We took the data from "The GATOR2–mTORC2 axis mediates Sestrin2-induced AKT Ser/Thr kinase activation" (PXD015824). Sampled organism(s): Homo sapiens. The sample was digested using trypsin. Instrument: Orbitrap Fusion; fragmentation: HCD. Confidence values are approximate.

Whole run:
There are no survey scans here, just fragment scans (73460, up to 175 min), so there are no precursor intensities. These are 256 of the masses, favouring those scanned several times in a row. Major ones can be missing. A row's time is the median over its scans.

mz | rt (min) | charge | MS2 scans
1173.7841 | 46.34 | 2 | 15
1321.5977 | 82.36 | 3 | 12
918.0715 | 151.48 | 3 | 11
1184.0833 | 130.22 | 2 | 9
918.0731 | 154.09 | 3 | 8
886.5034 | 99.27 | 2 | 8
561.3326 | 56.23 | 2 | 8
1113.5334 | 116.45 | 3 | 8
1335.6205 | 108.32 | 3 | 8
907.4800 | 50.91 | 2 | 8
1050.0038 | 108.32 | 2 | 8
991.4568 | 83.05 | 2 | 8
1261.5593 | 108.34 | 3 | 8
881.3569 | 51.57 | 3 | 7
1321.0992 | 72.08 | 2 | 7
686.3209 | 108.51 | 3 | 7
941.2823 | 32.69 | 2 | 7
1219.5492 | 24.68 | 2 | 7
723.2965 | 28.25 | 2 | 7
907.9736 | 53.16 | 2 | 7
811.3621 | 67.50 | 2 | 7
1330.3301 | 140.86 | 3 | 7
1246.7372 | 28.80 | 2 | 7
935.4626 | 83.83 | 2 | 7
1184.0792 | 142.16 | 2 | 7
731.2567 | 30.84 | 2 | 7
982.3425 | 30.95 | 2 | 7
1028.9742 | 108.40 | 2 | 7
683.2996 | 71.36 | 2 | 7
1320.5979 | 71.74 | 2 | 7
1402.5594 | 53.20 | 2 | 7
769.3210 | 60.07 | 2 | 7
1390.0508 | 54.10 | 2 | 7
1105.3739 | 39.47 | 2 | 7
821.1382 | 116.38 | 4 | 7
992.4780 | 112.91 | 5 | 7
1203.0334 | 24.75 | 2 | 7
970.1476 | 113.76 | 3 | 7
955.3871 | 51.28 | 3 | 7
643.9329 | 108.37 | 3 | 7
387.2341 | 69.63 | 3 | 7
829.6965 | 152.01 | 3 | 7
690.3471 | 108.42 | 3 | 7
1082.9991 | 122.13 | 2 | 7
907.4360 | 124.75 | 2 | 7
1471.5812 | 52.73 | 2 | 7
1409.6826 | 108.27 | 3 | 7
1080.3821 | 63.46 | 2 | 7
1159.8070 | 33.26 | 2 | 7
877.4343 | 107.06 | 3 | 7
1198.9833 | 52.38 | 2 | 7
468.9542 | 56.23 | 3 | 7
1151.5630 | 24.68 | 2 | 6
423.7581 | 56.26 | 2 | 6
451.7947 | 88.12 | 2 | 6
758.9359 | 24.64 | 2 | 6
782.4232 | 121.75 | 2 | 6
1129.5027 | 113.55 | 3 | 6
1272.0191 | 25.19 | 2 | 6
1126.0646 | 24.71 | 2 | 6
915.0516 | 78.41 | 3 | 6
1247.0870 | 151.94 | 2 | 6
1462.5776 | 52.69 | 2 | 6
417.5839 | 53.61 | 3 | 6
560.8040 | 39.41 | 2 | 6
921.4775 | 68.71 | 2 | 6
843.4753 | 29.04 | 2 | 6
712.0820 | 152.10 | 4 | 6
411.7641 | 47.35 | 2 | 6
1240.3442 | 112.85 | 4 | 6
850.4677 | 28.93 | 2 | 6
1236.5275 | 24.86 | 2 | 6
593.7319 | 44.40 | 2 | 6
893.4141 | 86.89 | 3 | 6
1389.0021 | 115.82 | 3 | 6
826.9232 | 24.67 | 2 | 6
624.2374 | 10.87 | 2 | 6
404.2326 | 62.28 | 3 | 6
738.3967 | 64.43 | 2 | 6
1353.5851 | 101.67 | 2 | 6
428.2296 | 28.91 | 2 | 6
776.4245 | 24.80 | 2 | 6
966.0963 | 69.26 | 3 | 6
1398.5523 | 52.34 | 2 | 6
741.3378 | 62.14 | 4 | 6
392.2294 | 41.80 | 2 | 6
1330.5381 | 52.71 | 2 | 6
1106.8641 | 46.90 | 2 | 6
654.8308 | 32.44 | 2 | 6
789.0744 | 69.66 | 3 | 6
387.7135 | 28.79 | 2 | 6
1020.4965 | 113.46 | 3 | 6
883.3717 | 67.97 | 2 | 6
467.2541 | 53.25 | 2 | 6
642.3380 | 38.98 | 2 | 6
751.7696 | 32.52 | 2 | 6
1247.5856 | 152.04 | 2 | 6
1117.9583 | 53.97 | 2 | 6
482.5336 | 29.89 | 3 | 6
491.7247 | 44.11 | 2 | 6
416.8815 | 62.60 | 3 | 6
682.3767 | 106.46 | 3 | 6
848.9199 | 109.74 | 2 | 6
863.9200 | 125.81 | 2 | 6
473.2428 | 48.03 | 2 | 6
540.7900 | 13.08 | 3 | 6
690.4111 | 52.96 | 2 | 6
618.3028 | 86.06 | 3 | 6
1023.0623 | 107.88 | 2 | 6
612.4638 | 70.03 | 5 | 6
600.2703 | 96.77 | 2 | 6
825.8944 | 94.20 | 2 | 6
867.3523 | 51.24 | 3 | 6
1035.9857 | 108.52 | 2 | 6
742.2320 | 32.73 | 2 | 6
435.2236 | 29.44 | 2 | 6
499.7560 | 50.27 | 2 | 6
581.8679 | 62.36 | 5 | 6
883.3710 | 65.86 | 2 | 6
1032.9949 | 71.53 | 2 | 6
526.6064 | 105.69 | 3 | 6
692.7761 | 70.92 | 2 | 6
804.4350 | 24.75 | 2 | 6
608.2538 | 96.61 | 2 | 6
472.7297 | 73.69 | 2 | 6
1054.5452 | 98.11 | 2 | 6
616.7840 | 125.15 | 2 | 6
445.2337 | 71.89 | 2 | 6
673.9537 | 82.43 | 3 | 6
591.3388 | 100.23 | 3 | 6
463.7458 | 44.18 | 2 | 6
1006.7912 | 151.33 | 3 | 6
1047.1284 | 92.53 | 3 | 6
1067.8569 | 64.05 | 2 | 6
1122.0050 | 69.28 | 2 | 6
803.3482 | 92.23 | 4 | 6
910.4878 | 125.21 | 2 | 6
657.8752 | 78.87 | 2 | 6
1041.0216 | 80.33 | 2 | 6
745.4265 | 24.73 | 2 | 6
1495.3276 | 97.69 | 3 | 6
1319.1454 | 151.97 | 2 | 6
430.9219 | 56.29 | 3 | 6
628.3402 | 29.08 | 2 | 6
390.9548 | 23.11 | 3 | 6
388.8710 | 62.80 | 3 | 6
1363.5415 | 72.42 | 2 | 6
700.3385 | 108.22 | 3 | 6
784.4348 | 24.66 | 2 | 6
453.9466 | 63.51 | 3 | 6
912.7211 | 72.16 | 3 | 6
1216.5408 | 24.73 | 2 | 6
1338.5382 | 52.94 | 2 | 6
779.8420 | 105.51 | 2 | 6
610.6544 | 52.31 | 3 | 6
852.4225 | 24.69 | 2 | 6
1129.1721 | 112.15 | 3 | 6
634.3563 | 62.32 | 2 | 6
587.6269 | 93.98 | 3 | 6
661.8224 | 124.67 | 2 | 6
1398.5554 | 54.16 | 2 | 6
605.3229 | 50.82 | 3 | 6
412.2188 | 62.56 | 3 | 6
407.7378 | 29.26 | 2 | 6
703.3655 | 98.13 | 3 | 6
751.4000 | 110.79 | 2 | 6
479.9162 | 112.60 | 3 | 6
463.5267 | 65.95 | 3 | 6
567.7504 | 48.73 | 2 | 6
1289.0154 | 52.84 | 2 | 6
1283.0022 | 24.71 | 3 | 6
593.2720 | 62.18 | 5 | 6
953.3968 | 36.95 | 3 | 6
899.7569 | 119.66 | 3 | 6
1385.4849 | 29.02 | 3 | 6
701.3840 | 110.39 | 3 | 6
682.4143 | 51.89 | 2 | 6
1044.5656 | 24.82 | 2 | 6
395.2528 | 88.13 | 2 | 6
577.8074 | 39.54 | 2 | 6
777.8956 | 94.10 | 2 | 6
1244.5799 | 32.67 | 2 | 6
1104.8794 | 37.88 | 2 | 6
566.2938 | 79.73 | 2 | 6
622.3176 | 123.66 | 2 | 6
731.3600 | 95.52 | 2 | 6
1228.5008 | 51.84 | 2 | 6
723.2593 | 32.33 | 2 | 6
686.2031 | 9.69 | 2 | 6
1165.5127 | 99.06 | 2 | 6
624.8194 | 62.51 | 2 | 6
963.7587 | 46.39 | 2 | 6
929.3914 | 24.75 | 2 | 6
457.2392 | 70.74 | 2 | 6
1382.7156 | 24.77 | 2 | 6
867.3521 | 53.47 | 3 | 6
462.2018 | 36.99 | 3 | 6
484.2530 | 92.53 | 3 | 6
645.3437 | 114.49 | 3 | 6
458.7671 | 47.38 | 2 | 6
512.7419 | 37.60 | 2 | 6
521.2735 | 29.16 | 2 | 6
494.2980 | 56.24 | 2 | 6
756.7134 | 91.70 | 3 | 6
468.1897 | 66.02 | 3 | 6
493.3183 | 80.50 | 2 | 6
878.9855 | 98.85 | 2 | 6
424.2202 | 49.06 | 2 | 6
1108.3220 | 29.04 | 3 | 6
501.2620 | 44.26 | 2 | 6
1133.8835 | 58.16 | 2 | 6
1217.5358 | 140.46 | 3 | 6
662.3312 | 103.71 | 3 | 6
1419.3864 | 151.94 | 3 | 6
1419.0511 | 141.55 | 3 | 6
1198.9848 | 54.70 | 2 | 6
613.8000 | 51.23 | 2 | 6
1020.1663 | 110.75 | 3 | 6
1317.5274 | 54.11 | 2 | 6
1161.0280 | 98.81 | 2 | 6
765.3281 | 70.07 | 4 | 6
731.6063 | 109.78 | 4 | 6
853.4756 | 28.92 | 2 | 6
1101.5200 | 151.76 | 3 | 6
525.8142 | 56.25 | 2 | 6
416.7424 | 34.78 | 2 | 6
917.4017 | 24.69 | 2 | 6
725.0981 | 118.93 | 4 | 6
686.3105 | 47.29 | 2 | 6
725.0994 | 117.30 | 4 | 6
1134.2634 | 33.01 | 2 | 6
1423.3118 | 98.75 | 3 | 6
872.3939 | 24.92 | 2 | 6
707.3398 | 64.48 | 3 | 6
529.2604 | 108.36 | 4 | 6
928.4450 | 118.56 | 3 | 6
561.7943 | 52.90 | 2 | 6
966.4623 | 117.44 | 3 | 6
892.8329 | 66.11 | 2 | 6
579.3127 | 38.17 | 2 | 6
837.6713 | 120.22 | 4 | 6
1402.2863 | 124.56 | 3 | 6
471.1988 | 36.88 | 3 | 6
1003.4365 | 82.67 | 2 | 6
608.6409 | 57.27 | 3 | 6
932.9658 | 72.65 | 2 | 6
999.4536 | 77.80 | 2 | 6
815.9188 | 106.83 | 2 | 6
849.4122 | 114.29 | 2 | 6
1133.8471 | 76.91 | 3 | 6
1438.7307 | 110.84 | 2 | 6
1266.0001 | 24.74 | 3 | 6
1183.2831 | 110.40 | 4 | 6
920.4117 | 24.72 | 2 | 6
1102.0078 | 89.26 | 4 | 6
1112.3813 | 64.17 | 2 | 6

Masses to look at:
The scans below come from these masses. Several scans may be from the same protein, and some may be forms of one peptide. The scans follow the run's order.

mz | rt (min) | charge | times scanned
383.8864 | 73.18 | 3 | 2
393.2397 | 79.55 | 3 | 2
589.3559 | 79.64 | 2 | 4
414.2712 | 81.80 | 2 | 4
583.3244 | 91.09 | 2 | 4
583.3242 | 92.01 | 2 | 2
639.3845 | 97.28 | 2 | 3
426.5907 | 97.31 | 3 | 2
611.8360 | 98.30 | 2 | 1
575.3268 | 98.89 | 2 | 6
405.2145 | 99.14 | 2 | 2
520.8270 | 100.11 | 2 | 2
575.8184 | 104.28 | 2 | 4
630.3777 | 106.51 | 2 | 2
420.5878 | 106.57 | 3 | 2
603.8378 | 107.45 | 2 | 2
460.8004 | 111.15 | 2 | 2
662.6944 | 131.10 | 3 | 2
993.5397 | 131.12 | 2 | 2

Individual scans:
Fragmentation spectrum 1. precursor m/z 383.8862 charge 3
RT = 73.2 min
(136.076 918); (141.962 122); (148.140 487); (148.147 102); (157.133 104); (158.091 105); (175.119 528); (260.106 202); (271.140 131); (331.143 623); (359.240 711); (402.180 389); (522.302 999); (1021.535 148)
Ion assignments:
- y4+, 522.302
- immonium Y, 136.076
- y3+, 359.240
- b3+, 331.143
- y1+, 175.119
- b4+, 402.180
- b2+, 260.106
- int QAA, 271.140
- y1-NH3+, 158.091
Candidate sequences:
1. MQAALLYALR (almost certain)
Source protein: Sestrin-2 (SESN2, P58004)

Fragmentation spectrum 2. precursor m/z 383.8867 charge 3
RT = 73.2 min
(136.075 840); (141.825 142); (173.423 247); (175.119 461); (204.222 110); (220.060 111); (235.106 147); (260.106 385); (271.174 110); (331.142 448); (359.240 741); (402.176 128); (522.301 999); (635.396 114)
Same precursor as scan 1 and at about the same time. Recurring here: scan 1's b2+, b3+, b4+, y1+, y3+ and y4+.
Ion assignments:
- y4+, 522.301
- immonium Y, 136.075
- y3+, 359.240
- y1+, 175.119
- b3+, 331.142
- b2+, 260.106
- int YA, 235.106
- b4+, 402.176
- y5+, 635.396
- y2-NH3+, 271.174
Candidate sequences:
1. MQAALLYALR (almost certain)
Source protein: Sestrin-2 (SESN2, P58004)

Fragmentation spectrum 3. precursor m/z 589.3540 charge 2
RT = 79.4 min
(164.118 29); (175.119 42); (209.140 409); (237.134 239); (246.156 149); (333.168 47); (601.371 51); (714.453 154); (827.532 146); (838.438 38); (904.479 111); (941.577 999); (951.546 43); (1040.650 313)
Ion assignments:
- y8+, 941.577
- a2+, 209.140
- y9+, 1040.650
- b2+, 237.134
- y6+, 714.453
- y2+, 246.156
- y7+, 827.532
- y5+, 601.371
- b3-H2O+, 333.168
- y1+, 175.119
Candidate sequences:
1. HVNLLLIEAR (about even)
2. HVNLLLLEAR (about even)
Leucine and isoleucine cannot be told apart here.
Source protein: Sestrin-2 (SESN2, P58004) (or a close relative)

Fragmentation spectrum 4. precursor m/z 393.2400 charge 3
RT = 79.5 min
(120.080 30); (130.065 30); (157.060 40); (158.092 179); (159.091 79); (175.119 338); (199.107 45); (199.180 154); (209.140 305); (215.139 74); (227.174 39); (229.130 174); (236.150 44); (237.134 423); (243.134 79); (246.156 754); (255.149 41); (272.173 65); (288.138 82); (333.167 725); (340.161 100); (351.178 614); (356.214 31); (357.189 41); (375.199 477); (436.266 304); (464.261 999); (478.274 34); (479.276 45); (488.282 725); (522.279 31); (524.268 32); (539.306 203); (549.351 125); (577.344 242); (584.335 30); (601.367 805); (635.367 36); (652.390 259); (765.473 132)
Ion assignments:
- b4+, 464.261
- y5+, 601.367
- y2+, 246.156
- b3-H2O+, 333.167
- y4+, 488.282
- b3+, 351.178
- y3+, 375.199
- b2+, 237.134
- y1+, 175.119
- a2+, 209.140
- a4+, 436.266
- b5+, 577.344
- y1-NH3+, 158.092
- y2-NH3+, 229.130
- int LL-CO, 199.180
- a5+, 549.351
- int IE, 243.134
- int IE-CO, 215.139
- y3-H2O+, 357.189
- int LL, 227.174
- y5-NH3+, 584.335
Candidate sequences:
1. HVNLLLIEAR (about even)
2. HVNLLLLEAR (about even)
Leucine and isoleucine cannot be told apart here.
Source protein: Sestrin-2 (SESN2, P58004) (or a close relative)

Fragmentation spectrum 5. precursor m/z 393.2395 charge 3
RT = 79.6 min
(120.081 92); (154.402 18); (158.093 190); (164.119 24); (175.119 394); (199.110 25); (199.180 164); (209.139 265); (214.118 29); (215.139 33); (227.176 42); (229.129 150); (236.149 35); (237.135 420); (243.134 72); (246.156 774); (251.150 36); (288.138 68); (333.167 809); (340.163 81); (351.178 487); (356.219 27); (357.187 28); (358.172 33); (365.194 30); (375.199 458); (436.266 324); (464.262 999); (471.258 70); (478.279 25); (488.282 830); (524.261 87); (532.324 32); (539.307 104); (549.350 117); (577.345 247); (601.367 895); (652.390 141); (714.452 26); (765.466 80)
Ion assignments:
- b4+, 464.262
- y5+, 601.367
- y4+, 488.282
- b3-H2O+, 333.167
- y2+, 246.156
- b3+, 351.178
- y3+, 375.199
- b2+, 237.135
- y1+, 175.119
- a4+, 436.266
- a2+, 209.139
- b5+, 577.345
- y1-NH3+, 158.093
- int LL-CO, 199.180
- y2-NH3+, 229.129
- a5+, 549.350
- int IE, 243.134
- y4-NH3+, 471.258
- int LL, 227.176
- int IE-CO, 215.139
- y3-NH3+, 358.172
- int VN, 214.118
- y3-H2O+, 357.187
- int LIE, 356.219
- y6+, 714.452
Candidate sequences:
1. HVNLLLIEAR (about even)
2. HVNLLLLEAR (about even)
Leucine and isoleucine cannot be told apart here.
Source protein: Sestrin-2 (SESN2, P58004) (or a close relative)

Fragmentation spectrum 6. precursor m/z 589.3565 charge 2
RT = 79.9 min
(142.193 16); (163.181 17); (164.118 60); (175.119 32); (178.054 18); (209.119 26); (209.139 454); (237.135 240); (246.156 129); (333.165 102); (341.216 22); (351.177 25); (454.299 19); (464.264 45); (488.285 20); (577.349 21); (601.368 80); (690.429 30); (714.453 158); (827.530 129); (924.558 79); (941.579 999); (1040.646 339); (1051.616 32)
Ion assignments:
- y8+, 941.579
- a2+, 209.139
- y9+, 1040.646
- b2+, 237.135
- y6+, 714.453
- y7+, 827.530
- y2+, 246.156
- b3-H2O+, 333.165
- y5+, 601.368
- y8-NH3+, 924.558
- b4+, 464.264
- y1+, 175.119
- b6+, 690.429
- b3+, 351.177
- int NLL, 341.216
- b5+, 577.349
- y4+, 488.285
- int NLLL, 454.299
Candidate sequences:
1. HVNLLLIEAR (about even)
2. HVNLLLLEAR (about even)
Leucine and isoleucine cannot be told apart here.
Source protein: Sestrin-2 (SESN2, P58004) (or a close relative)

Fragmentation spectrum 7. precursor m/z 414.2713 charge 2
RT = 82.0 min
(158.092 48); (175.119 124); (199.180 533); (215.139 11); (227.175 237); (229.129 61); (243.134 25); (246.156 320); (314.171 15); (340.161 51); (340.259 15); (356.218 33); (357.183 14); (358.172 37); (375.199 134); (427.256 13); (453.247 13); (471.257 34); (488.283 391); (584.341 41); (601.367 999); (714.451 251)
Ion assignments:
- y5+, 601.367
- a2+, 199.180
- y4+, 488.283
- y2+, 246.156
- y6+, 714.451
- b2+, 227.175
- y3+, 375.199
- y1+, 175.119
- y2-NH3+, 229.129
- y1-NH3+, 158.092
- y5-NH3+, 584.341
- y3-NH3+, 358.172
- y4-NH3+, 471.257
- int LIE, 356.218
- int IE, 243.134
- int IEA, 314.171
- b3+, 340.259
- int LIEA, 427.256
- int IE-CO, 215.139
Candidate sequences:
1. LLLIEAR (about even)
2. LLLLEAR (about even)
Leucine and isoleucine cannot be told apart here.
Source protein: Sestrin-2 (SESN2, P58004) (or a close relative)

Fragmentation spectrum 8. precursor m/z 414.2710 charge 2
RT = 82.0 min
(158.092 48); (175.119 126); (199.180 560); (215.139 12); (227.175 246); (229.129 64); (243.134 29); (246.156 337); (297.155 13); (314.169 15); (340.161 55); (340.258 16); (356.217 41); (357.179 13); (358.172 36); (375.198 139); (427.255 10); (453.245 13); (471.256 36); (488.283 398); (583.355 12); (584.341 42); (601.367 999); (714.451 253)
Ion assignments:
- y5+, 601.367
- a2+, 199.180
- y4+, 488.283
- y2+, 246.156
- y6+, 714.451
- b2+, 227.175
- y3+, 375.198
- y1+, 175.119
- y2-NH3+, 229.129
- y1-NH3+, 158.092
- y5-NH3+, 584.341
- int LIE, 356.217
- y4-NH3+, 471.256
- y3-NH3+, 358.172
- int IE, 243.134
- b3+, 340.258
- int IEA, 314.169
- int IE-CO, 215.139
- y5-H2O+, 583.355
- int LIEA, 427.255
Candidate sequences:
1. LLLIEAR (about even)
2. LLLLEAR (about even)
Leucine and isoleucine cannot be told apart here.
Source protein: Sestrin-2 (SESN2, P58004) (or a close relative)

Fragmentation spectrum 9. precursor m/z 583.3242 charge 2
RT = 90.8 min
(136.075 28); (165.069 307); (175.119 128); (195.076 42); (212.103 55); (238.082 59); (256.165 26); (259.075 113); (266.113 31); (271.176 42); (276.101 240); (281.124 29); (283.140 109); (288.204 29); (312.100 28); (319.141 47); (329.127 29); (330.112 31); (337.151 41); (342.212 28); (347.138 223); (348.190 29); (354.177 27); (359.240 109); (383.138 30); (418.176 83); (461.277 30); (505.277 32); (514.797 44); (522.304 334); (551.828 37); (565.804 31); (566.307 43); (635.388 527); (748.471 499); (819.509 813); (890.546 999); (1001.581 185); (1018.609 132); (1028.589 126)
Against scan 2, the neutral mass is about 16.00 Da heavier. Shared peaks include scan 2's y1+, y3+, y4+ and y5+. Moved by the same mass: scan 2's b2+ to 276.101, b3+ to 347.138, b4+ to 418.176.
Ion assignments:
- y8+, 890.546
- y7+, 819.509
- y5+, 635.388
- y6+, 748.471
- y4+, 522.304
- b2+, 276.101
- b3+, 347.138
- y9-NH3+, 1001.581
- y9+, 1018.609
- y1+, 175.119
- b2-NH3+, 259.075
- y3+, 359.240
- b3-CH4SO+, 283.140
- b4+, 418.176
- b2-CH4SO+, 212.103
- a3+, 319.141
- y2-NH3+, 271.176
- y4-NH3+, 505.277
- b3-NH3+, 330.112
- int ALLY, 461.277
- b3-H2O+, 329.127
- int LYA, 348.190
- y2+, 288.204
- y3-NH3+, 342.212
- immonium Y, 136.075
- b4-CH4SO+, 354.177
- int AAL, 256.165
Candidate sequences:
1. M(ox)QAALLYALR (almost certain)
Source protein: Sestrin-2 (SESN2, P58004)

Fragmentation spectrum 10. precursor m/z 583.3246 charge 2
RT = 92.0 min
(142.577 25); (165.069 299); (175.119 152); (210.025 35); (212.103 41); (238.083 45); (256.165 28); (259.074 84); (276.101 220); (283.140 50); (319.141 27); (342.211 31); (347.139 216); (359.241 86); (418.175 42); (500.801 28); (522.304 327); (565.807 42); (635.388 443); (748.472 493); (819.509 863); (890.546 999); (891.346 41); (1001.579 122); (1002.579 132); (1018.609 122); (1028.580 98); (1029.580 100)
The same precursor as scan 9. The peaks in common include that scan's y1+, y3+, y4+, y5+, y6+, y7+, y8+ and y9+.
Ion assignments:
- y8+, 890.546
- y7+, 819.509
- y6+, 748.472
- y5+, 635.388
- y4+, 522.304
- b2+, 276.101
- b3+, 347.139
- y1+, 175.119
- y9-NH3+ M+1, 1002.579
- y9+, 1018.609
- y9-NH3+, 1001.579
- y3+, 359.241
- b2-NH3+, 259.074
- b3-CH4SO+, 283.140
- b4+, 418.175
- b2-CH4SO+, 212.103
- y3-NH3+, 342.211
- int AAL, 256.165
- a3+, 319.141
Candidate sequences:
1. M(ox)QAALLYALR (almost certain)
Source protein: Sestrin-2 (SESN2, P58004)

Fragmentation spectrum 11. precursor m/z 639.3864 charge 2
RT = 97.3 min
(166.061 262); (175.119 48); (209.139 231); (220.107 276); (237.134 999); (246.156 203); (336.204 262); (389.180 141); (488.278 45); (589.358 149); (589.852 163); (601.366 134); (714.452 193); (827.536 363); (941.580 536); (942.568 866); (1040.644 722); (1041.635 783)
Ion assignments:
- b2+, 237.134
- y8+, 942.568
- y9+, 1041.635
- y7+, 827.536
- b3+, 336.204
- a2+, 209.139
- y2+, 246.156
- y6+, 714.452
- y10++, 589.852
- y5+, 601.366
- y1+, 175.119
- y4+, 488.278
Candidate sequences:
1. VHVN(deam)LLLIEAR (less likely)
2. VHVN(deam)LLLLEAR (less likely)
3. VHVNLLLIEAR at M+1 (less likely)
Source protein: Sestrin-2 (SESN2, P58004) (or a close relative)

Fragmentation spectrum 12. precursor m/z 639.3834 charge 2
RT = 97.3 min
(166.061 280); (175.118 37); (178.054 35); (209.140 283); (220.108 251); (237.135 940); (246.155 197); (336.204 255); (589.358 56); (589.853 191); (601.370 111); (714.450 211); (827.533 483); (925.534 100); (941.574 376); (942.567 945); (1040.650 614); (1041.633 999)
Ion assignments:
- y9+, 1041.633
- y8+, 942.567
- b2+, 237.135
- y7+, 827.533
- a2+, 209.140
- b3+, 336.204
- y6+, 714.450
- y2+, 246.155
- y10++, 589.853
- y5+, 601.370
- y8-NH3+, 925.534
- y1+, 175.118
Candidate sequences:
1. VHVN(deam)LLLIEAR (about even)
2. VHVN(deam)LLLLEAR (about even)
Leucine and isoleucine cannot be told apart here.
Source protein: Sestrin-2 (SESN2, P58004) (or a close relative)

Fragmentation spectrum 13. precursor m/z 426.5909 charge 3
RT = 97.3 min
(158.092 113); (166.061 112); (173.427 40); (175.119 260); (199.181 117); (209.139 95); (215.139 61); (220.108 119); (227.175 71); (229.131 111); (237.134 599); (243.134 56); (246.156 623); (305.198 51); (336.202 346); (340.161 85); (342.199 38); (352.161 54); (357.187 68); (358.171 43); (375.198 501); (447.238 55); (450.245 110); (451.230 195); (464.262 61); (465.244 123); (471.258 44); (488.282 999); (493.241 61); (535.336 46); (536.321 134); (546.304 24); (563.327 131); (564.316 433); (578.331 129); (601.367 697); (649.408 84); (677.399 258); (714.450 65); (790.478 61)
Ion assignments:
- y4+, 488.282
- y5+, 601.367
- y2+, 246.156
- b2+, 237.134
- y3+, 375.198
- b5+, 564.316
- b3+, 336.202
- y1+, 175.119
- b6+, 677.399
- b4+, 451.230
- a5+, 536.321
- int HVN(deam)L, 465.244
- int LL-CO, 199.181
- y1-NH3+, 158.092
- y2-NH3+, 229.131
- a2+, 209.139
- int LL, 227.175
- y3-H2O+, 357.187
- y6+, 714.450
- b7+, 790.478
- int IE-CO, 215.139
- int IE, 243.134
- int HVN(deam), 352.161
- y4-NH3+, 471.258
- y3-NH3+, 358.171
- b5-H2O+, 546.304
Candidate sequences:
1. VHVN(deam)LLLIEAR (about even)
2. VHVN(deam)LLLLEAR (about even)
Leucine and isoleucine cannot be told apart here.
Source protein: Sestrin-2 (SESN2, P58004) (or a close relative)

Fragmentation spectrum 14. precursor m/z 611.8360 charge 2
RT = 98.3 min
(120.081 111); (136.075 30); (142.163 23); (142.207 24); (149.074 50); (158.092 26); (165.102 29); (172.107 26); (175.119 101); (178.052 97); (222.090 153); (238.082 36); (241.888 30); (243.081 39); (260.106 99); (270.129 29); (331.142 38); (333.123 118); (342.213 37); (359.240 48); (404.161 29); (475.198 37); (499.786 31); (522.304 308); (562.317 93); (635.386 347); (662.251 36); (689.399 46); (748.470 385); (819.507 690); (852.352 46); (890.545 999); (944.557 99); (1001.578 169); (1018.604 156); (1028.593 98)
Relative to scan 10, the neutral mass is about 57.02 Da heavier. Shared peaks include that scan's y1+, y3+, y4+, y5+, y6+, y7+, y8+ and y9+. Shifted by that mass: scan 10's b2+ to 333.123, b3+ to 404.161, b4+ to 475.198.
Ion assignments:
- y8+, 890.545
- y7+, 819.507
- y6+, 748.470
- y5+, 635.386
- y4+, 522.304
- y9-NH3+, 1001.578
- y9+, 1018.604
- b2+, 333.123
- y1+, 175.119
- y3+, 359.240
- b4+, 475.198
- y3-NH3+, 342.213
- immonium Y, 136.075
- b3+, 404.161
- y1-NH3+, 158.092
Candidate sequences:
1. (cam)-M(ox)QAALLYALR (highly likely)
Source protein: Sestrin-2 (SESN2, P58004)

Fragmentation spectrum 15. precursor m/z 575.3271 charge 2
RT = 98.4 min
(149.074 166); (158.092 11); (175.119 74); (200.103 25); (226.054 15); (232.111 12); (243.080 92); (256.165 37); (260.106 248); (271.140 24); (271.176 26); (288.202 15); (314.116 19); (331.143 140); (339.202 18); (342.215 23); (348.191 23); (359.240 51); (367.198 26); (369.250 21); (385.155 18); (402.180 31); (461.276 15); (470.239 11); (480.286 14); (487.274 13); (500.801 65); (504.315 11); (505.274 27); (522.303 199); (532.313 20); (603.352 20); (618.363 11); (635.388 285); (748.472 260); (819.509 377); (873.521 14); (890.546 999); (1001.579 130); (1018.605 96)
Same neutral mass as scan 2, in a different charge state, but 25 min later. Shared peaks include scan 2's b2+, b3+, b4+, y1+, y3+, y4+ and y5+.
Ion assignments:
- y8+, 890.546
- y7+, 819.509
- y5+, 635.388
- y6+, 748.472
- b2+, 260.106
- y4+, 522.303
- b3+, 331.143
- y9-NH3+, 1001.579
- y9+, 1018.605
- b2-NH3+, 243.080
- y1+, 175.119
- y3+, 359.240
- int AAL, 256.165
- b4+, 402.180
- y4-NH3+, 505.274
- y2-NH3+, 271.176
- int QA, 200.103
- int QAA, 271.140
- int LYA, 348.191
- y3-NH3+, 342.215
- int AALL, 369.250
- b3-NH3+, 314.116
- b4-NH3+, 385.155
- y2+, 288.202
- int ALLY, 461.276
- y8-NH3+, 873.521
- a2+, 232.111
- y5-NH3+, 618.363
- y1-NH3+, 158.092
Candidate sequences:
1. MQAALLYALR (almost certain)
Source protein: Sestrin-2 (SESN2, P58004)

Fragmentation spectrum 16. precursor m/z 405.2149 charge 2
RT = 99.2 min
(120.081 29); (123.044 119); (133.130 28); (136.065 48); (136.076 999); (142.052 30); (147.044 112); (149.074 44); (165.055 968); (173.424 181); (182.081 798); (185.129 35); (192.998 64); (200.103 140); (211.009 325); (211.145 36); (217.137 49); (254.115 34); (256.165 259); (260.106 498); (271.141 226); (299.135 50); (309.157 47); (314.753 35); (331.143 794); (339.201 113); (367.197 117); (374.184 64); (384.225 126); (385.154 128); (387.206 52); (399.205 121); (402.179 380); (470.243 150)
Against scan 1, the neutral mass is about 340.22 Da lighter. Recurring here: that scan's b2+, b3+ and b4+. Shifted by that mass: scan 1's y4+ to 182.081 (y1+ here).
Ion assignments:
- immonium Y, 136.076
- y1+, 182.081
- b3+, 331.143
- b2+, 260.106
- b4+, 402.179
- int AAL, 256.165
- int QAA, 271.141
- int QA, 200.103
- b4-NH3+, 385.154
- int QAAL, 384.225
- a4+, 374.184
- int AL, 185.129
Candidate sequences:
1. MQAALLY (highly likely)
Source protein: Sestrin-2 (SESN2, P58004)

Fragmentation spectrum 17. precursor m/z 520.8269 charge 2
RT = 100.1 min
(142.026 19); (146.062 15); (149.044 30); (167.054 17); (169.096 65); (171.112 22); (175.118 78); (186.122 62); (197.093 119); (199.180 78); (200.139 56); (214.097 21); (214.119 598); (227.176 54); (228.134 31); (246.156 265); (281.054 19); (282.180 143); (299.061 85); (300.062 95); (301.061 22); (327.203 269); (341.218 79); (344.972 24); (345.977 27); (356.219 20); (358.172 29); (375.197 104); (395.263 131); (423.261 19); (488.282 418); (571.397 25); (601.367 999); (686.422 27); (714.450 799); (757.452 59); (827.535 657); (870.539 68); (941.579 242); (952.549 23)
Ion assignments:
- y5+, 601.367
- y6+, 714.450
- y7+, 827.535
- b2+, 214.119
- y4+, 488.282
- b3+, 327.203
- y2+, 246.156
- y8+, 941.579
- b2-NH3+, 197.093
- y3+, 375.197
- int NLL, 341.218
- int LL-CO, 199.180
- y1+, 175.118
- a2+, 186.122
- int NL-CO, 200.139
- int LL, 227.176
- int NL, 228.134
- y3-NH3+, 358.172
- int LIE, 356.219
- b4-NH3+, 423.261
Candidate sequences:
1. VNLLLIEAR (about even)
2. VNLLLLEAR (about even)
Leucine and isoleucine cannot be told apart here.
Source protein: Sestrin-2 (SESN2, P58004) (or a close relative)

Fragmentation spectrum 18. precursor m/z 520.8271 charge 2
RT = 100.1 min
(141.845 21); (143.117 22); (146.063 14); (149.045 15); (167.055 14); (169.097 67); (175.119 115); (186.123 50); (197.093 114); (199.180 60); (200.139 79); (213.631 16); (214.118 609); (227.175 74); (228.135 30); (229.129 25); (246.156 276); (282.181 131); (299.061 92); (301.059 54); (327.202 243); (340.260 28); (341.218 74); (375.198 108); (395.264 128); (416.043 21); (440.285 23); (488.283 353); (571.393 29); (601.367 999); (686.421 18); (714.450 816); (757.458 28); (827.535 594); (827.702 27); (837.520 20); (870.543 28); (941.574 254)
Ion assignments:
- y5+, 601.367
- y6+, 714.450
- b2+, 214.118
- y7+, 827.535
- y4+, 488.283
- y2+, 246.156
- y8+, 941.574
- b3+, 327.202
- y1+, 175.119
- b2-NH3+, 197.093
- y3+, 375.198
- int NL-CO, 200.139
- int LL, 227.175
- int NLL, 341.218
- int LL-CO, 199.180
- a2+, 186.123
- int NL, 228.135
- int LLL, 340.260
- y2-NH3+, 229.129
- b4+, 440.285
Candidate sequences:
1. VNLLLIEAR (about even)
2. VNLLLLEAR (about even)
Leucine and isoleucine cannot be told apart here.
Source protein: Sestrin-2 (SESN2, P58004) (or a close relative)

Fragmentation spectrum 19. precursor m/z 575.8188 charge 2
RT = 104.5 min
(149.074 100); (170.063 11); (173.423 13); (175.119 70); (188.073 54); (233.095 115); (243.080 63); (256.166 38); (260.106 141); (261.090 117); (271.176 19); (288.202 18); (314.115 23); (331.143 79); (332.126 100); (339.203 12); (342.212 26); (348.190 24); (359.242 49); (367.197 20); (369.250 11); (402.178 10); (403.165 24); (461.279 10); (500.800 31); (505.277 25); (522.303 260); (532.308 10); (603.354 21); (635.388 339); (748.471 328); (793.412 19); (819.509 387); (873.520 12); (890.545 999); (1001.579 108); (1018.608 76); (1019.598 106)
Relative to scan 15, the neutral mass is about 0.98 Da heavier. The peaks in common include that scan's y1+, y2+, y3+, y4+, y5+, y6+, y7+ and y8+. Shifted by that mass: that scan's b2+ to 261.090, b3+ to 332.126, b4+ to 403.165, y9+ to 1019.598.
Ion assignments:
- y8+, 890.545
- y7+, 819.509
- y5+, 635.388
- y6+, 748.471
- y4+, 522.303
- b2+, 261.090
- a2+, 233.095
- y9+, 1019.598
- b3+, 332.126
- y1+, 175.119
- b2-H2O+, 243.080
- y3+, 359.242
- int AAL, 256.166
- y3-NH3+, 342.212
- y4-NH3+, 505.277
- int LYA, 348.190
- b4+, 403.165
- b3-H2O+, 314.115
- y2-NH3+, 271.176
- y2+, 288.202
- y8-NH3+, 873.520
- int AALL, 369.250
- int ALLY, 461.279
Candidate sequences:
1. MQ(deam)AALLYALR (highly likely)
2. MQAALLYALR at M+1 (less likely)
The extra dalton could be deamidation or an isotope peak.
Source protein: Sestrin-2 (SESN2, P58004)

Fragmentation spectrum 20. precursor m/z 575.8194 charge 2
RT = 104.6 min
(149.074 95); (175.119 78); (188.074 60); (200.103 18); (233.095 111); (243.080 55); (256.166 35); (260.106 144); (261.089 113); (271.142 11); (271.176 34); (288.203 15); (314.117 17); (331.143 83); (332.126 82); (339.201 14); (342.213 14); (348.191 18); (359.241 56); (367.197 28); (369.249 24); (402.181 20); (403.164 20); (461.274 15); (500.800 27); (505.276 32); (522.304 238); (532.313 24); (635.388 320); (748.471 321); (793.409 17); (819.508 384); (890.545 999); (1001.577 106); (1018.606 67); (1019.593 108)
Same precursor as scan 19 and at about the same time. The peaks in common include scan 19's y2+, y3+, y4+, y5+, y6+, y7+, y8+ and y9+.
Ion assignments:
- y8+, 890.545
- y7+, 819.508
- y6+, 748.471
- y5+, 635.388
- y4+, 522.304
- b2+, 261.089
- a2+, 233.095
- y9+, 1019.593
- b3+, 332.126
- y1+, 175.119
- y3+, 359.241
- b2-H2O+, 243.080
- int AAL, 256.166
- y2-NH3+, 271.176
- y4-NH3+, 505.276
- int AALL, 369.249
- b4+, 403.164
- int LYA, 348.191
- b3-H2O+, 314.117
- int ALLY, 461.274
- y2+, 288.203
- y3-NH3+, 342.213
Candidate sequences:
1. MQ(deam)AALLYALR (more likely than not)
2. MQAALLYALR at M+1 (less likely)
The extra dalton could be deamidation or an isotope peak.
Source protein: Sestrin-2 (SESN2, P58004)

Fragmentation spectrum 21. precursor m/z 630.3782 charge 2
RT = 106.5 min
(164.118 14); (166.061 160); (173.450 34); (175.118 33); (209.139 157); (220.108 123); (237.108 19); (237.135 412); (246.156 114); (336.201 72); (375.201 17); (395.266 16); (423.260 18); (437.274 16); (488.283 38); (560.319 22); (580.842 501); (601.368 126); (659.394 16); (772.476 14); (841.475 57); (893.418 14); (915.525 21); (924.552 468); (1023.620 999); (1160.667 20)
Ion assignments:
- y9+, 1023.620
- y10++, 580.842
- y8+, 924.552
- b2+, 237.135
- a2+, 209.139
- y5+, 601.368
- y2+, 246.156
- b3+, 336.201
- y4+, 488.283
- y1+, 175.118
- y10+, 1160.667
- int VN(-nh3)LL, 423.260
- y3+, 375.201
- int N(-nh3)LLL, 437.274
- b6+, 659.394
- b7+, 772.476
Candidate sequences:
1. VHVN(-nh3)LLLIEAR (less likely)
2. VHVN(-nh3)LLLLEAR (less likely)
Leucine and isoleucine cannot be told apart here.
Source protein: Sestrin-2 (SESN2, P58004) (or a close relative), if the peptide is right

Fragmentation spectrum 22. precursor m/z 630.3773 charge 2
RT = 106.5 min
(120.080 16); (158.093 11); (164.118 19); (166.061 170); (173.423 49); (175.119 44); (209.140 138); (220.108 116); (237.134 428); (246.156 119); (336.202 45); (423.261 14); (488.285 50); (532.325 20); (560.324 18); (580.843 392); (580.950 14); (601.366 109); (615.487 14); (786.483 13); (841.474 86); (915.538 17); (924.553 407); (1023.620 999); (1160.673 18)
Ion assignments:
- y9+, 1023.620
- b2+, 237.134
- y8+, 924.553
- y10++, 580.843
- a2+, 209.140
- y2+, 246.156
- y5+, 601.366
- y4+, 488.285
- b3+, 336.202
- y1+, 175.119
- y10+, 1160.673
- int VN(-nh3)LL, 423.261
- y1-NH3+, 158.093
Candidate sequences:
1. VHVN(-nh3)LLLIEAR (less likely)
2. VHVN(-nh3)LLLLEAR (less likely)
Leucine and isoleucine cannot be told apart here.
Source protein: Sestrin-2 (SESN2, P58004) (or a close relative), if the peptide is right

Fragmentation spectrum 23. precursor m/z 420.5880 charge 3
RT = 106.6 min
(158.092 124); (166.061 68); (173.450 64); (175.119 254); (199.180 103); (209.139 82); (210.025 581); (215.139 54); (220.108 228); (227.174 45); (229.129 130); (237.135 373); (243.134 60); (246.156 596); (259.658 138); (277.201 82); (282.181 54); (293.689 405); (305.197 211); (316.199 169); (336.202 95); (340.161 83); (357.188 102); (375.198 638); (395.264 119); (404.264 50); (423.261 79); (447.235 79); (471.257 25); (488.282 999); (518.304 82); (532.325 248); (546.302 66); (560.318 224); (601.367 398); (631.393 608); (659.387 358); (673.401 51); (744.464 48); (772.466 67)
Ion assignments:
- y4+, 488.282
- y3+, 375.198
- a6+, 631.393
- y2+, 246.156
- y5+, 601.367
- b2+, 237.135
- b6+, 659.387
- y1+, 175.119
- y2-NH3+, 229.129
- y1-NH3+, 158.092
- int LL-CO, 199.180
- y3-H2O+, 357.188
- b3+, 336.202
- a2+, 209.139
- a5+, 518.304
- int HVN(-nh3)L, 447.235
- int VN(-nh3)LL, 423.261
- b7+, 772.466
- b5+, 546.302
- int IE, 243.134
- int IE-CO, 215.139
- int LL, 227.174
- y4-NH3+, 471.257
Candidate sequences:
1. VHVN(-nh3)LLLIEAR (less likely)
2. VHVN(-nh3)LLLLEAR (less likely)
Leucine and isoleucine cannot be told apart here.
Source protein: Sestrin-2 (SESN2, P58004) (or a close relative), if the peptide is right

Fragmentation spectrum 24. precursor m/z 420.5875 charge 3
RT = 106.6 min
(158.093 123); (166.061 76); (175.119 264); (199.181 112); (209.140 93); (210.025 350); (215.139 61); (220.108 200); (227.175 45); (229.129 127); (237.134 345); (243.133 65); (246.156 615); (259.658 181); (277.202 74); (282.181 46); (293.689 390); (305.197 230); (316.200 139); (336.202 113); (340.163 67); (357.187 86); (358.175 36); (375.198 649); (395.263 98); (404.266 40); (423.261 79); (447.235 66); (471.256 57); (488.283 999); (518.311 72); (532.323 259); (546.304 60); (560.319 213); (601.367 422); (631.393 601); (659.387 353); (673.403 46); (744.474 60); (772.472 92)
Ion assignments:
- y4+, 488.283
- y3+, 375.198
- y2+, 246.156
- a6+, 631.393
- y5+, 601.367
- b6+, 659.387
- b2+, 237.134
- y1+, 175.119
- y2-NH3+, 229.129
- y1-NH3+, 158.093
- b3+, 336.202
- int LL-CO, 199.181
- a2+, 209.140
- b7+, 772.472
- y3-H2O+, 357.187
- int VN(-nh3)LL, 423.261
- a5+, 518.311
- int HVN(-nh3)L, 447.235
- int IE, 243.133
- int IE-CO, 215.139
- b5+, 546.304
- a7+, 744.474
- y4-NH3+, 471.256
- int LL, 227.175
- y3-NH3+, 358.175
Candidate sequences:
1. VHVN(-nh3)LLLIEAR (less likely)
2. VHVN(-nh3)LLLLEAR (less likely)
Leucine and isoleucine cannot be told apart here.
Source protein: Sestrin-2 (SESN2, P58004) (or a close relative), if the peptide is right

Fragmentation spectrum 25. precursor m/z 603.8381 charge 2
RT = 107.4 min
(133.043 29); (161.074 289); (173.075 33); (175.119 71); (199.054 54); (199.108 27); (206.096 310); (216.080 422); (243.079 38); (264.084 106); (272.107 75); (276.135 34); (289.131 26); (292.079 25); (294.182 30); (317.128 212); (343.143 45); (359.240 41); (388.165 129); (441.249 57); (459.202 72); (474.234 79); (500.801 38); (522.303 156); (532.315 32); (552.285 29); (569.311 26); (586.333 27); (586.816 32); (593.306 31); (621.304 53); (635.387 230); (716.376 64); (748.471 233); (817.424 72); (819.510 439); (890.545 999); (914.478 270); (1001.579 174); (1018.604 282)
Against scan 15, this peptide measures about 57.02 Da heavier. The peaks in common include that scan's y1+, y3+, y4+, y5+, y6+, y7+, y8+ and y9+. Moved by the same mass: that scan's b2+ to 317.128, b3+ to 388.165, b4+ to 459.202.
Ion assignments:
- y8+, 890.545
- y7+, 819.510
- a1+, 161.074
- y9+, 1018.604
- y6+, 748.471
- y5+, 635.387
- b2+, 317.128
- y9-NH3+, 1001.579
- y4+, 522.303
- b3+, 388.165
- b4+, 459.202
- y1+, 175.119
- y3+, 359.240
- a2+, 289.131
Candidate sequences:
1. (cam)-MQAALLYALR (highly likely)
Source protein: Sestrin-2 (SESN2, P58004)

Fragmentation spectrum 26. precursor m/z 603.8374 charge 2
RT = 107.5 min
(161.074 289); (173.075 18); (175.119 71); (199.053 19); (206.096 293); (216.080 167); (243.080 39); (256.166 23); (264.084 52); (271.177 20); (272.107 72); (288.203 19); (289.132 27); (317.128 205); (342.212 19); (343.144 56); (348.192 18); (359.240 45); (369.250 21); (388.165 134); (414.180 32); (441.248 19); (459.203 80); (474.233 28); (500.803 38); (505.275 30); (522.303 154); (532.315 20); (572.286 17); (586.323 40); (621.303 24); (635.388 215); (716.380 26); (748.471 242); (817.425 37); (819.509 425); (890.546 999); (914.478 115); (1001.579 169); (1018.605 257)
The same precursor as scan 25 and at about the same time. The peaks in common include that scan's y1+, y3+, y4+, y5+, y6+, y7+, y8+ and y9+.
Ion assignments:
- y8+, 890.546
- y7+, 819.509
- a1+, 161.074
- y9+, 1018.605
- y6+, 748.471
- y5+, 635.388
- b2+, 317.128
- y9-NH3+, 1001.579
- y4+, 522.303
- b3+, 388.165
- b4+, 459.203
- y1+, 175.119
- y3+, 359.240
- y4-NH3+, 505.275
- a2+, 289.132
- int AAL, 256.166
- int AALL, 369.250
- y2-NH3+, 271.177
- y3-NH3+, 342.212
- y2+, 288.203
- int LYA, 348.192
- b5+, 572.286
Candidate sequences:
1. (cam)-MQAALLYALR (highly likely)
Source protein: Sestrin-2 (SESN2, P58004)

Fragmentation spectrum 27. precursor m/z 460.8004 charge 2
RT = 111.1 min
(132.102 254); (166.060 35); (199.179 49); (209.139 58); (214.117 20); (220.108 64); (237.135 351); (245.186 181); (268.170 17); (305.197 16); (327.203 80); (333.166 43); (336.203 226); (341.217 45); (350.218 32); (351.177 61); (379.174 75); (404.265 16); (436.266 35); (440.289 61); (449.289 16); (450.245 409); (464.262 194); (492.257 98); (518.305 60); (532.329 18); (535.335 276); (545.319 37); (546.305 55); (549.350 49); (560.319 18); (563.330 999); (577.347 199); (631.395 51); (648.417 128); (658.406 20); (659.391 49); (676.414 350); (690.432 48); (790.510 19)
Ion assignments:
- b5+, 563.330
- b4+, 450.245
- b2+, 237.135
- b6+, 676.414
- a5+, 535.335
- y1+, 132.102
- b3+, 336.203
- int HVNL, 464.262
- y2+, 245.186
- a6+, 648.417
- int VNL, 327.203
- int VNLL, 440.289
- int HVN, 351.177
- a2+, 209.139
- b5-NH3+, 546.305
- b6-NH3+, 659.391
- int NLL, 341.217
- b5-H2O+, 545.319
- int VN, 214.117
- b6-H2O+, 658.406
Candidate sequences:
1. VHVNLLLI (about even)
2. VHVNLLLL (about even)
Leucine and isoleucine cannot be told apart here.
Source protein: Sestrin-2 (SESN2, P58004) (or a close relative)

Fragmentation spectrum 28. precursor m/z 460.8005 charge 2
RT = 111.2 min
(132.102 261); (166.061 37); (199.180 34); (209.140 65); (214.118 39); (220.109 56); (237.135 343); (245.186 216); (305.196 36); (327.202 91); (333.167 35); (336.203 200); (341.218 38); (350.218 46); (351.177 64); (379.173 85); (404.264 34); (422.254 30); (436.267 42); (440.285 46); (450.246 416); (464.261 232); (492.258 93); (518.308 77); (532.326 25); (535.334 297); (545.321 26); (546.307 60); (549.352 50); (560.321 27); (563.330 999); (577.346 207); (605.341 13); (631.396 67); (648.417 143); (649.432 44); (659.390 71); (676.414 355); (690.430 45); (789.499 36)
Ion assignments:
- b5+, 563.330
- b4+, 450.246
- b6+, 676.414
- b2+, 237.135
- a5+, 535.334
- y1+, 132.102
- int HVNL, 464.261
- y2+, 245.186
- b3+, 336.203
- a6+, 648.417
- int VNL, 327.202
- b6-NH3+, 659.390
- a2+, 209.140
- int HVN, 351.177
- b5-NH3+, 546.307
- int VNLL, 440.285
- int VN, 214.118
- int NLL, 341.218
- b7+, 789.499
- a4+, 422.254
- b5-H2O+, 545.321
Candidate sequences:
1. VHVNLLLI (about even)
2. VHVNLLLL (about even)
Leucine and isoleucine cannot be told apart here.
Source protein: Sestrin-2 (SESN2, P58004) (or a close relative)

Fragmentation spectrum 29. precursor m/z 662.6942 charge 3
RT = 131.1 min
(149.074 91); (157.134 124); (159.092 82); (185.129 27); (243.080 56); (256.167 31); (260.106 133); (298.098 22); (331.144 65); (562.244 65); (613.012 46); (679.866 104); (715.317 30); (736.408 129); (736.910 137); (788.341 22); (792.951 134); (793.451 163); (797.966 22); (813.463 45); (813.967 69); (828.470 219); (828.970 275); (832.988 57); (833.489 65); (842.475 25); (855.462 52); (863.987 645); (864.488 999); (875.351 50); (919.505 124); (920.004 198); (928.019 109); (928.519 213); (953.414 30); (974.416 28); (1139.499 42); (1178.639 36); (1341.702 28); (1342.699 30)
Ion assignments:
- y15++ M+1, 864.488
- y15++, 863.987
- y14++ M+1, 828.970
- y14++, 828.470
- y16++ M+1, 928.519
- y16-NH3++ M+1, 920.004
- y13++ M+1, 793.451
- y12++ M+1, 736.910
- y13++, 792.951
- b2+, 260.106
- y12++, 736.408
- y16-NH3++, 919.505
- y16++, 928.019
- y11++, 679.866
- b3+, 331.144
- b2-NH3+, 243.080
- y10-NH3+, 1178.639
- int AAL, 256.167
- y11-NH3+ M+1, 1342.699
- y11-NH3+, 1341.702
Candidate sequences:
1. MQAALLYALRAITRYMT (highly likely)
Source protein: Sestrin-2 (SESN2, P58004)

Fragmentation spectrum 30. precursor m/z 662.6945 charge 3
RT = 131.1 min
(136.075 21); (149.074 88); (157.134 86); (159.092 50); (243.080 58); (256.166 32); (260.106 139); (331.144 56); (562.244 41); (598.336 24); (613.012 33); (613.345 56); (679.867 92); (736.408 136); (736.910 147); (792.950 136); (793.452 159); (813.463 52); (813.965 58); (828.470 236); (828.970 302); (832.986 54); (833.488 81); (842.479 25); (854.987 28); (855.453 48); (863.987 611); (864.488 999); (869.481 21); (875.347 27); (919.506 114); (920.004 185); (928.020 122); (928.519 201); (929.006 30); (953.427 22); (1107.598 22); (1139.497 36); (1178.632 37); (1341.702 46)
The same precursor as scan 29 and at about the same time. Shared peaks include that scan's b2+, b3+, y11++, y12++, y13++, y14++, y15++ and y16++.
Ion assignments:
- y15++ M+1, 864.488
- y15++, 863.987
- y14++ M+1, 828.970
- y14++, 828.470
- y16++ M+1, 928.519
- y16-NH3++ M+1, 920.004
- y13++ M+1, 793.452
- y12++ M+1, 736.910
- b2+, 260.106
- y12++, 736.408
- y13++, 792.950
- y16++, 928.020
- y16-NH3++, 919.506
- y11++, 679.867
- b2-NH3+, 243.080
- b3+, 331.144
- y11-NH3+, 1341.702
- y10-NH3+, 1178.632
- int AAL, 256.166
- y15-H2O++, 854.987
- y10++, 598.336
- y9-NH3+, 1107.598
- immonium Y, 136.075
Candidate sequences:
1. MQAALLYALRAITRYMT (almost certain)
Source protein: Sestrin-2 (SESN2, P58004)

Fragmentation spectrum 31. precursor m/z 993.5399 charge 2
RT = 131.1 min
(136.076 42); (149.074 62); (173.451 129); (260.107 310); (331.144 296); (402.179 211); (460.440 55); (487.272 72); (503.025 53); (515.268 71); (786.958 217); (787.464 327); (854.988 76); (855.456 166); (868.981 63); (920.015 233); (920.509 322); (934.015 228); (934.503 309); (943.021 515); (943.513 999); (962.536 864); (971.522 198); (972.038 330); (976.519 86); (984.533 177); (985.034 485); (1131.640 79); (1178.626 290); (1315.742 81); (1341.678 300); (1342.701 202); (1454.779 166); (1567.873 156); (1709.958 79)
Against scan 15, the neutral mass is about 836.43 Da heavier. The peaks in common include scan 15's b2+, b3+ and b4+.
Ion assignments:
- p-NH3++, 985.034
- b14++ M+1, 787.464
- b2+, 260.107
- y11-NH3+, 1341.678
- b3+, 331.144
- y10-NH3+, 1178.626
- b16++, 934.015
- b14++, 786.958
- b4+, 402.179
- p-H2O++, 984.533
- y7+, 855.456
- y12-NH3+, 1454.779
- y13-NH3+, 1567.873
- b12+, 1315.742
- y15-NH3+, 1709.958
- b10+, 1131.640
- y15-H2O++, 854.988
- a5+, 487.272
- b5+, 515.268
- immonium Y, 136.076
Candidate sequences:
1. MQAALLYALRAITRYMT (almost certain)
Source protein: Sestrin-2 (SESN2, P58004)

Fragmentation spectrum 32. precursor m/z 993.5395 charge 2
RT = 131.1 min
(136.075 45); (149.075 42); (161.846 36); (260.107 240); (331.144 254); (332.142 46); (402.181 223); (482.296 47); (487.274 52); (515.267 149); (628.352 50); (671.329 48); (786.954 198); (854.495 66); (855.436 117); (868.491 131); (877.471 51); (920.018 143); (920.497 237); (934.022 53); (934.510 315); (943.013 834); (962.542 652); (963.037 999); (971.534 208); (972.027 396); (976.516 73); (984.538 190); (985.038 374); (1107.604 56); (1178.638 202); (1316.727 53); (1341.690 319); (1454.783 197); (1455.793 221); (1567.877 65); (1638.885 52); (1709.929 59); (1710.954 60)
The same precursor as scan 31 and at about the same time. Shared peaks include scan 31's b2+, b3+, b4+, b5+, b14++, b16++ and y7+.
Ion assignments:
- p-NH3++, 985.038
- y11-NH3+, 1341.690
- b3+, 331.144
- b2+, 260.107
- b4+, 402.181
- y12-NH3+ M+1, 1455.793
- y10-NH3+, 1178.638
- b14++, 786.954
- y12-NH3+, 1454.783
- p-H2O++, 984.538
- b5+, 515.267
- b15++, 868.491
- y7+, 855.436
- y13-NH3+, 1567.877
- y15-NH3+, 1709.929
- y9-NH3+, 1107.604
- b16++, 934.022
- y14-NH3+, 1638.885
- a5+, 487.274
- b6+, 628.352
- y5+, 671.329
- immonium Y, 136.075
Candidate sequences:
1. MQAALLYALRAITRYMT (almost certain)
Source protein: Sestrin-2 (SESN2, P58004)

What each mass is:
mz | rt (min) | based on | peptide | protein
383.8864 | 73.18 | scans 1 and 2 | MQAALLYALR | SESN2
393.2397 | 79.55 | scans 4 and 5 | HVNLLLIEAR (I or L uncertain) | SESN2 (or a close relative)
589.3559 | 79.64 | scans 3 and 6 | HVNLLLIEAR (I or L uncertain) | SESN2 (or a close relative)
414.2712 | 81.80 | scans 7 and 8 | LLLIEAR (I or L uncertain) | SESN2 (or a close relative)
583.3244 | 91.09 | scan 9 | M(ox)QAALLYALR | SESN2
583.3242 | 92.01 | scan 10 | M(ox)QAALLYALR | SESN2
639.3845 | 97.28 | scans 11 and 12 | VHVN(deam)LLLIEAR (I or L uncertain) | SESN2 (or a close relative)
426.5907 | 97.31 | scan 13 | VHVN(deam)LLLIEAR (I or L uncertain) | SESN2 (or a close relative)
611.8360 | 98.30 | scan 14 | (cam)-M(ox)QAALLYALR | SESN2
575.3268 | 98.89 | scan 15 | MQAALLYALR | SESN2
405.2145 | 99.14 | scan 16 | MQAALLY | SESN2
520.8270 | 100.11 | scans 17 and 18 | VNLLLIEAR (I or L uncertain) | SESN2 (or a close relative)
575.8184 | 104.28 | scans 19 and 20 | MQ(deam)AALLYALR | SESN2
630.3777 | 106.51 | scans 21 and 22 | VHVN(-nh3)LLLIEAR (only a guess) | SESN2 (or a close relative), if the peptide is right
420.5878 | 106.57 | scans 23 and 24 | VHVN(-nh3)LLLIEAR (only a guess) | SESN2 (or a close relative), if the peptide is right
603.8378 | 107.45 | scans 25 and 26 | (cam)-MQAALLYALR | SESN2
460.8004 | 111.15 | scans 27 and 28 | VHVNLLLI (I or L uncertain) | SESN2 (or a close relative)
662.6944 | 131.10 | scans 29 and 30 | MQAALLYALRAITRYMT | SESN2
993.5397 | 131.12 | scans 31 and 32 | MQAALLYALRAITRYMT | SESN2

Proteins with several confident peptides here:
- Scans 1, 2, 3, 4, 5, 6, 7, 8, 9, 10, 11, 12, 13, 14, 15, 16, 17, 18, 19, 20, 25, 26, 27, 28, 29, 30, 31 and 32: 8 peptides of Sestrin-2 (SESN2, P58004). These scans cover residues 453-480 of its 480 residues. 5 of the peptides could also come from a close relative. Scans 21, 22, 23 and 24 may belong here too.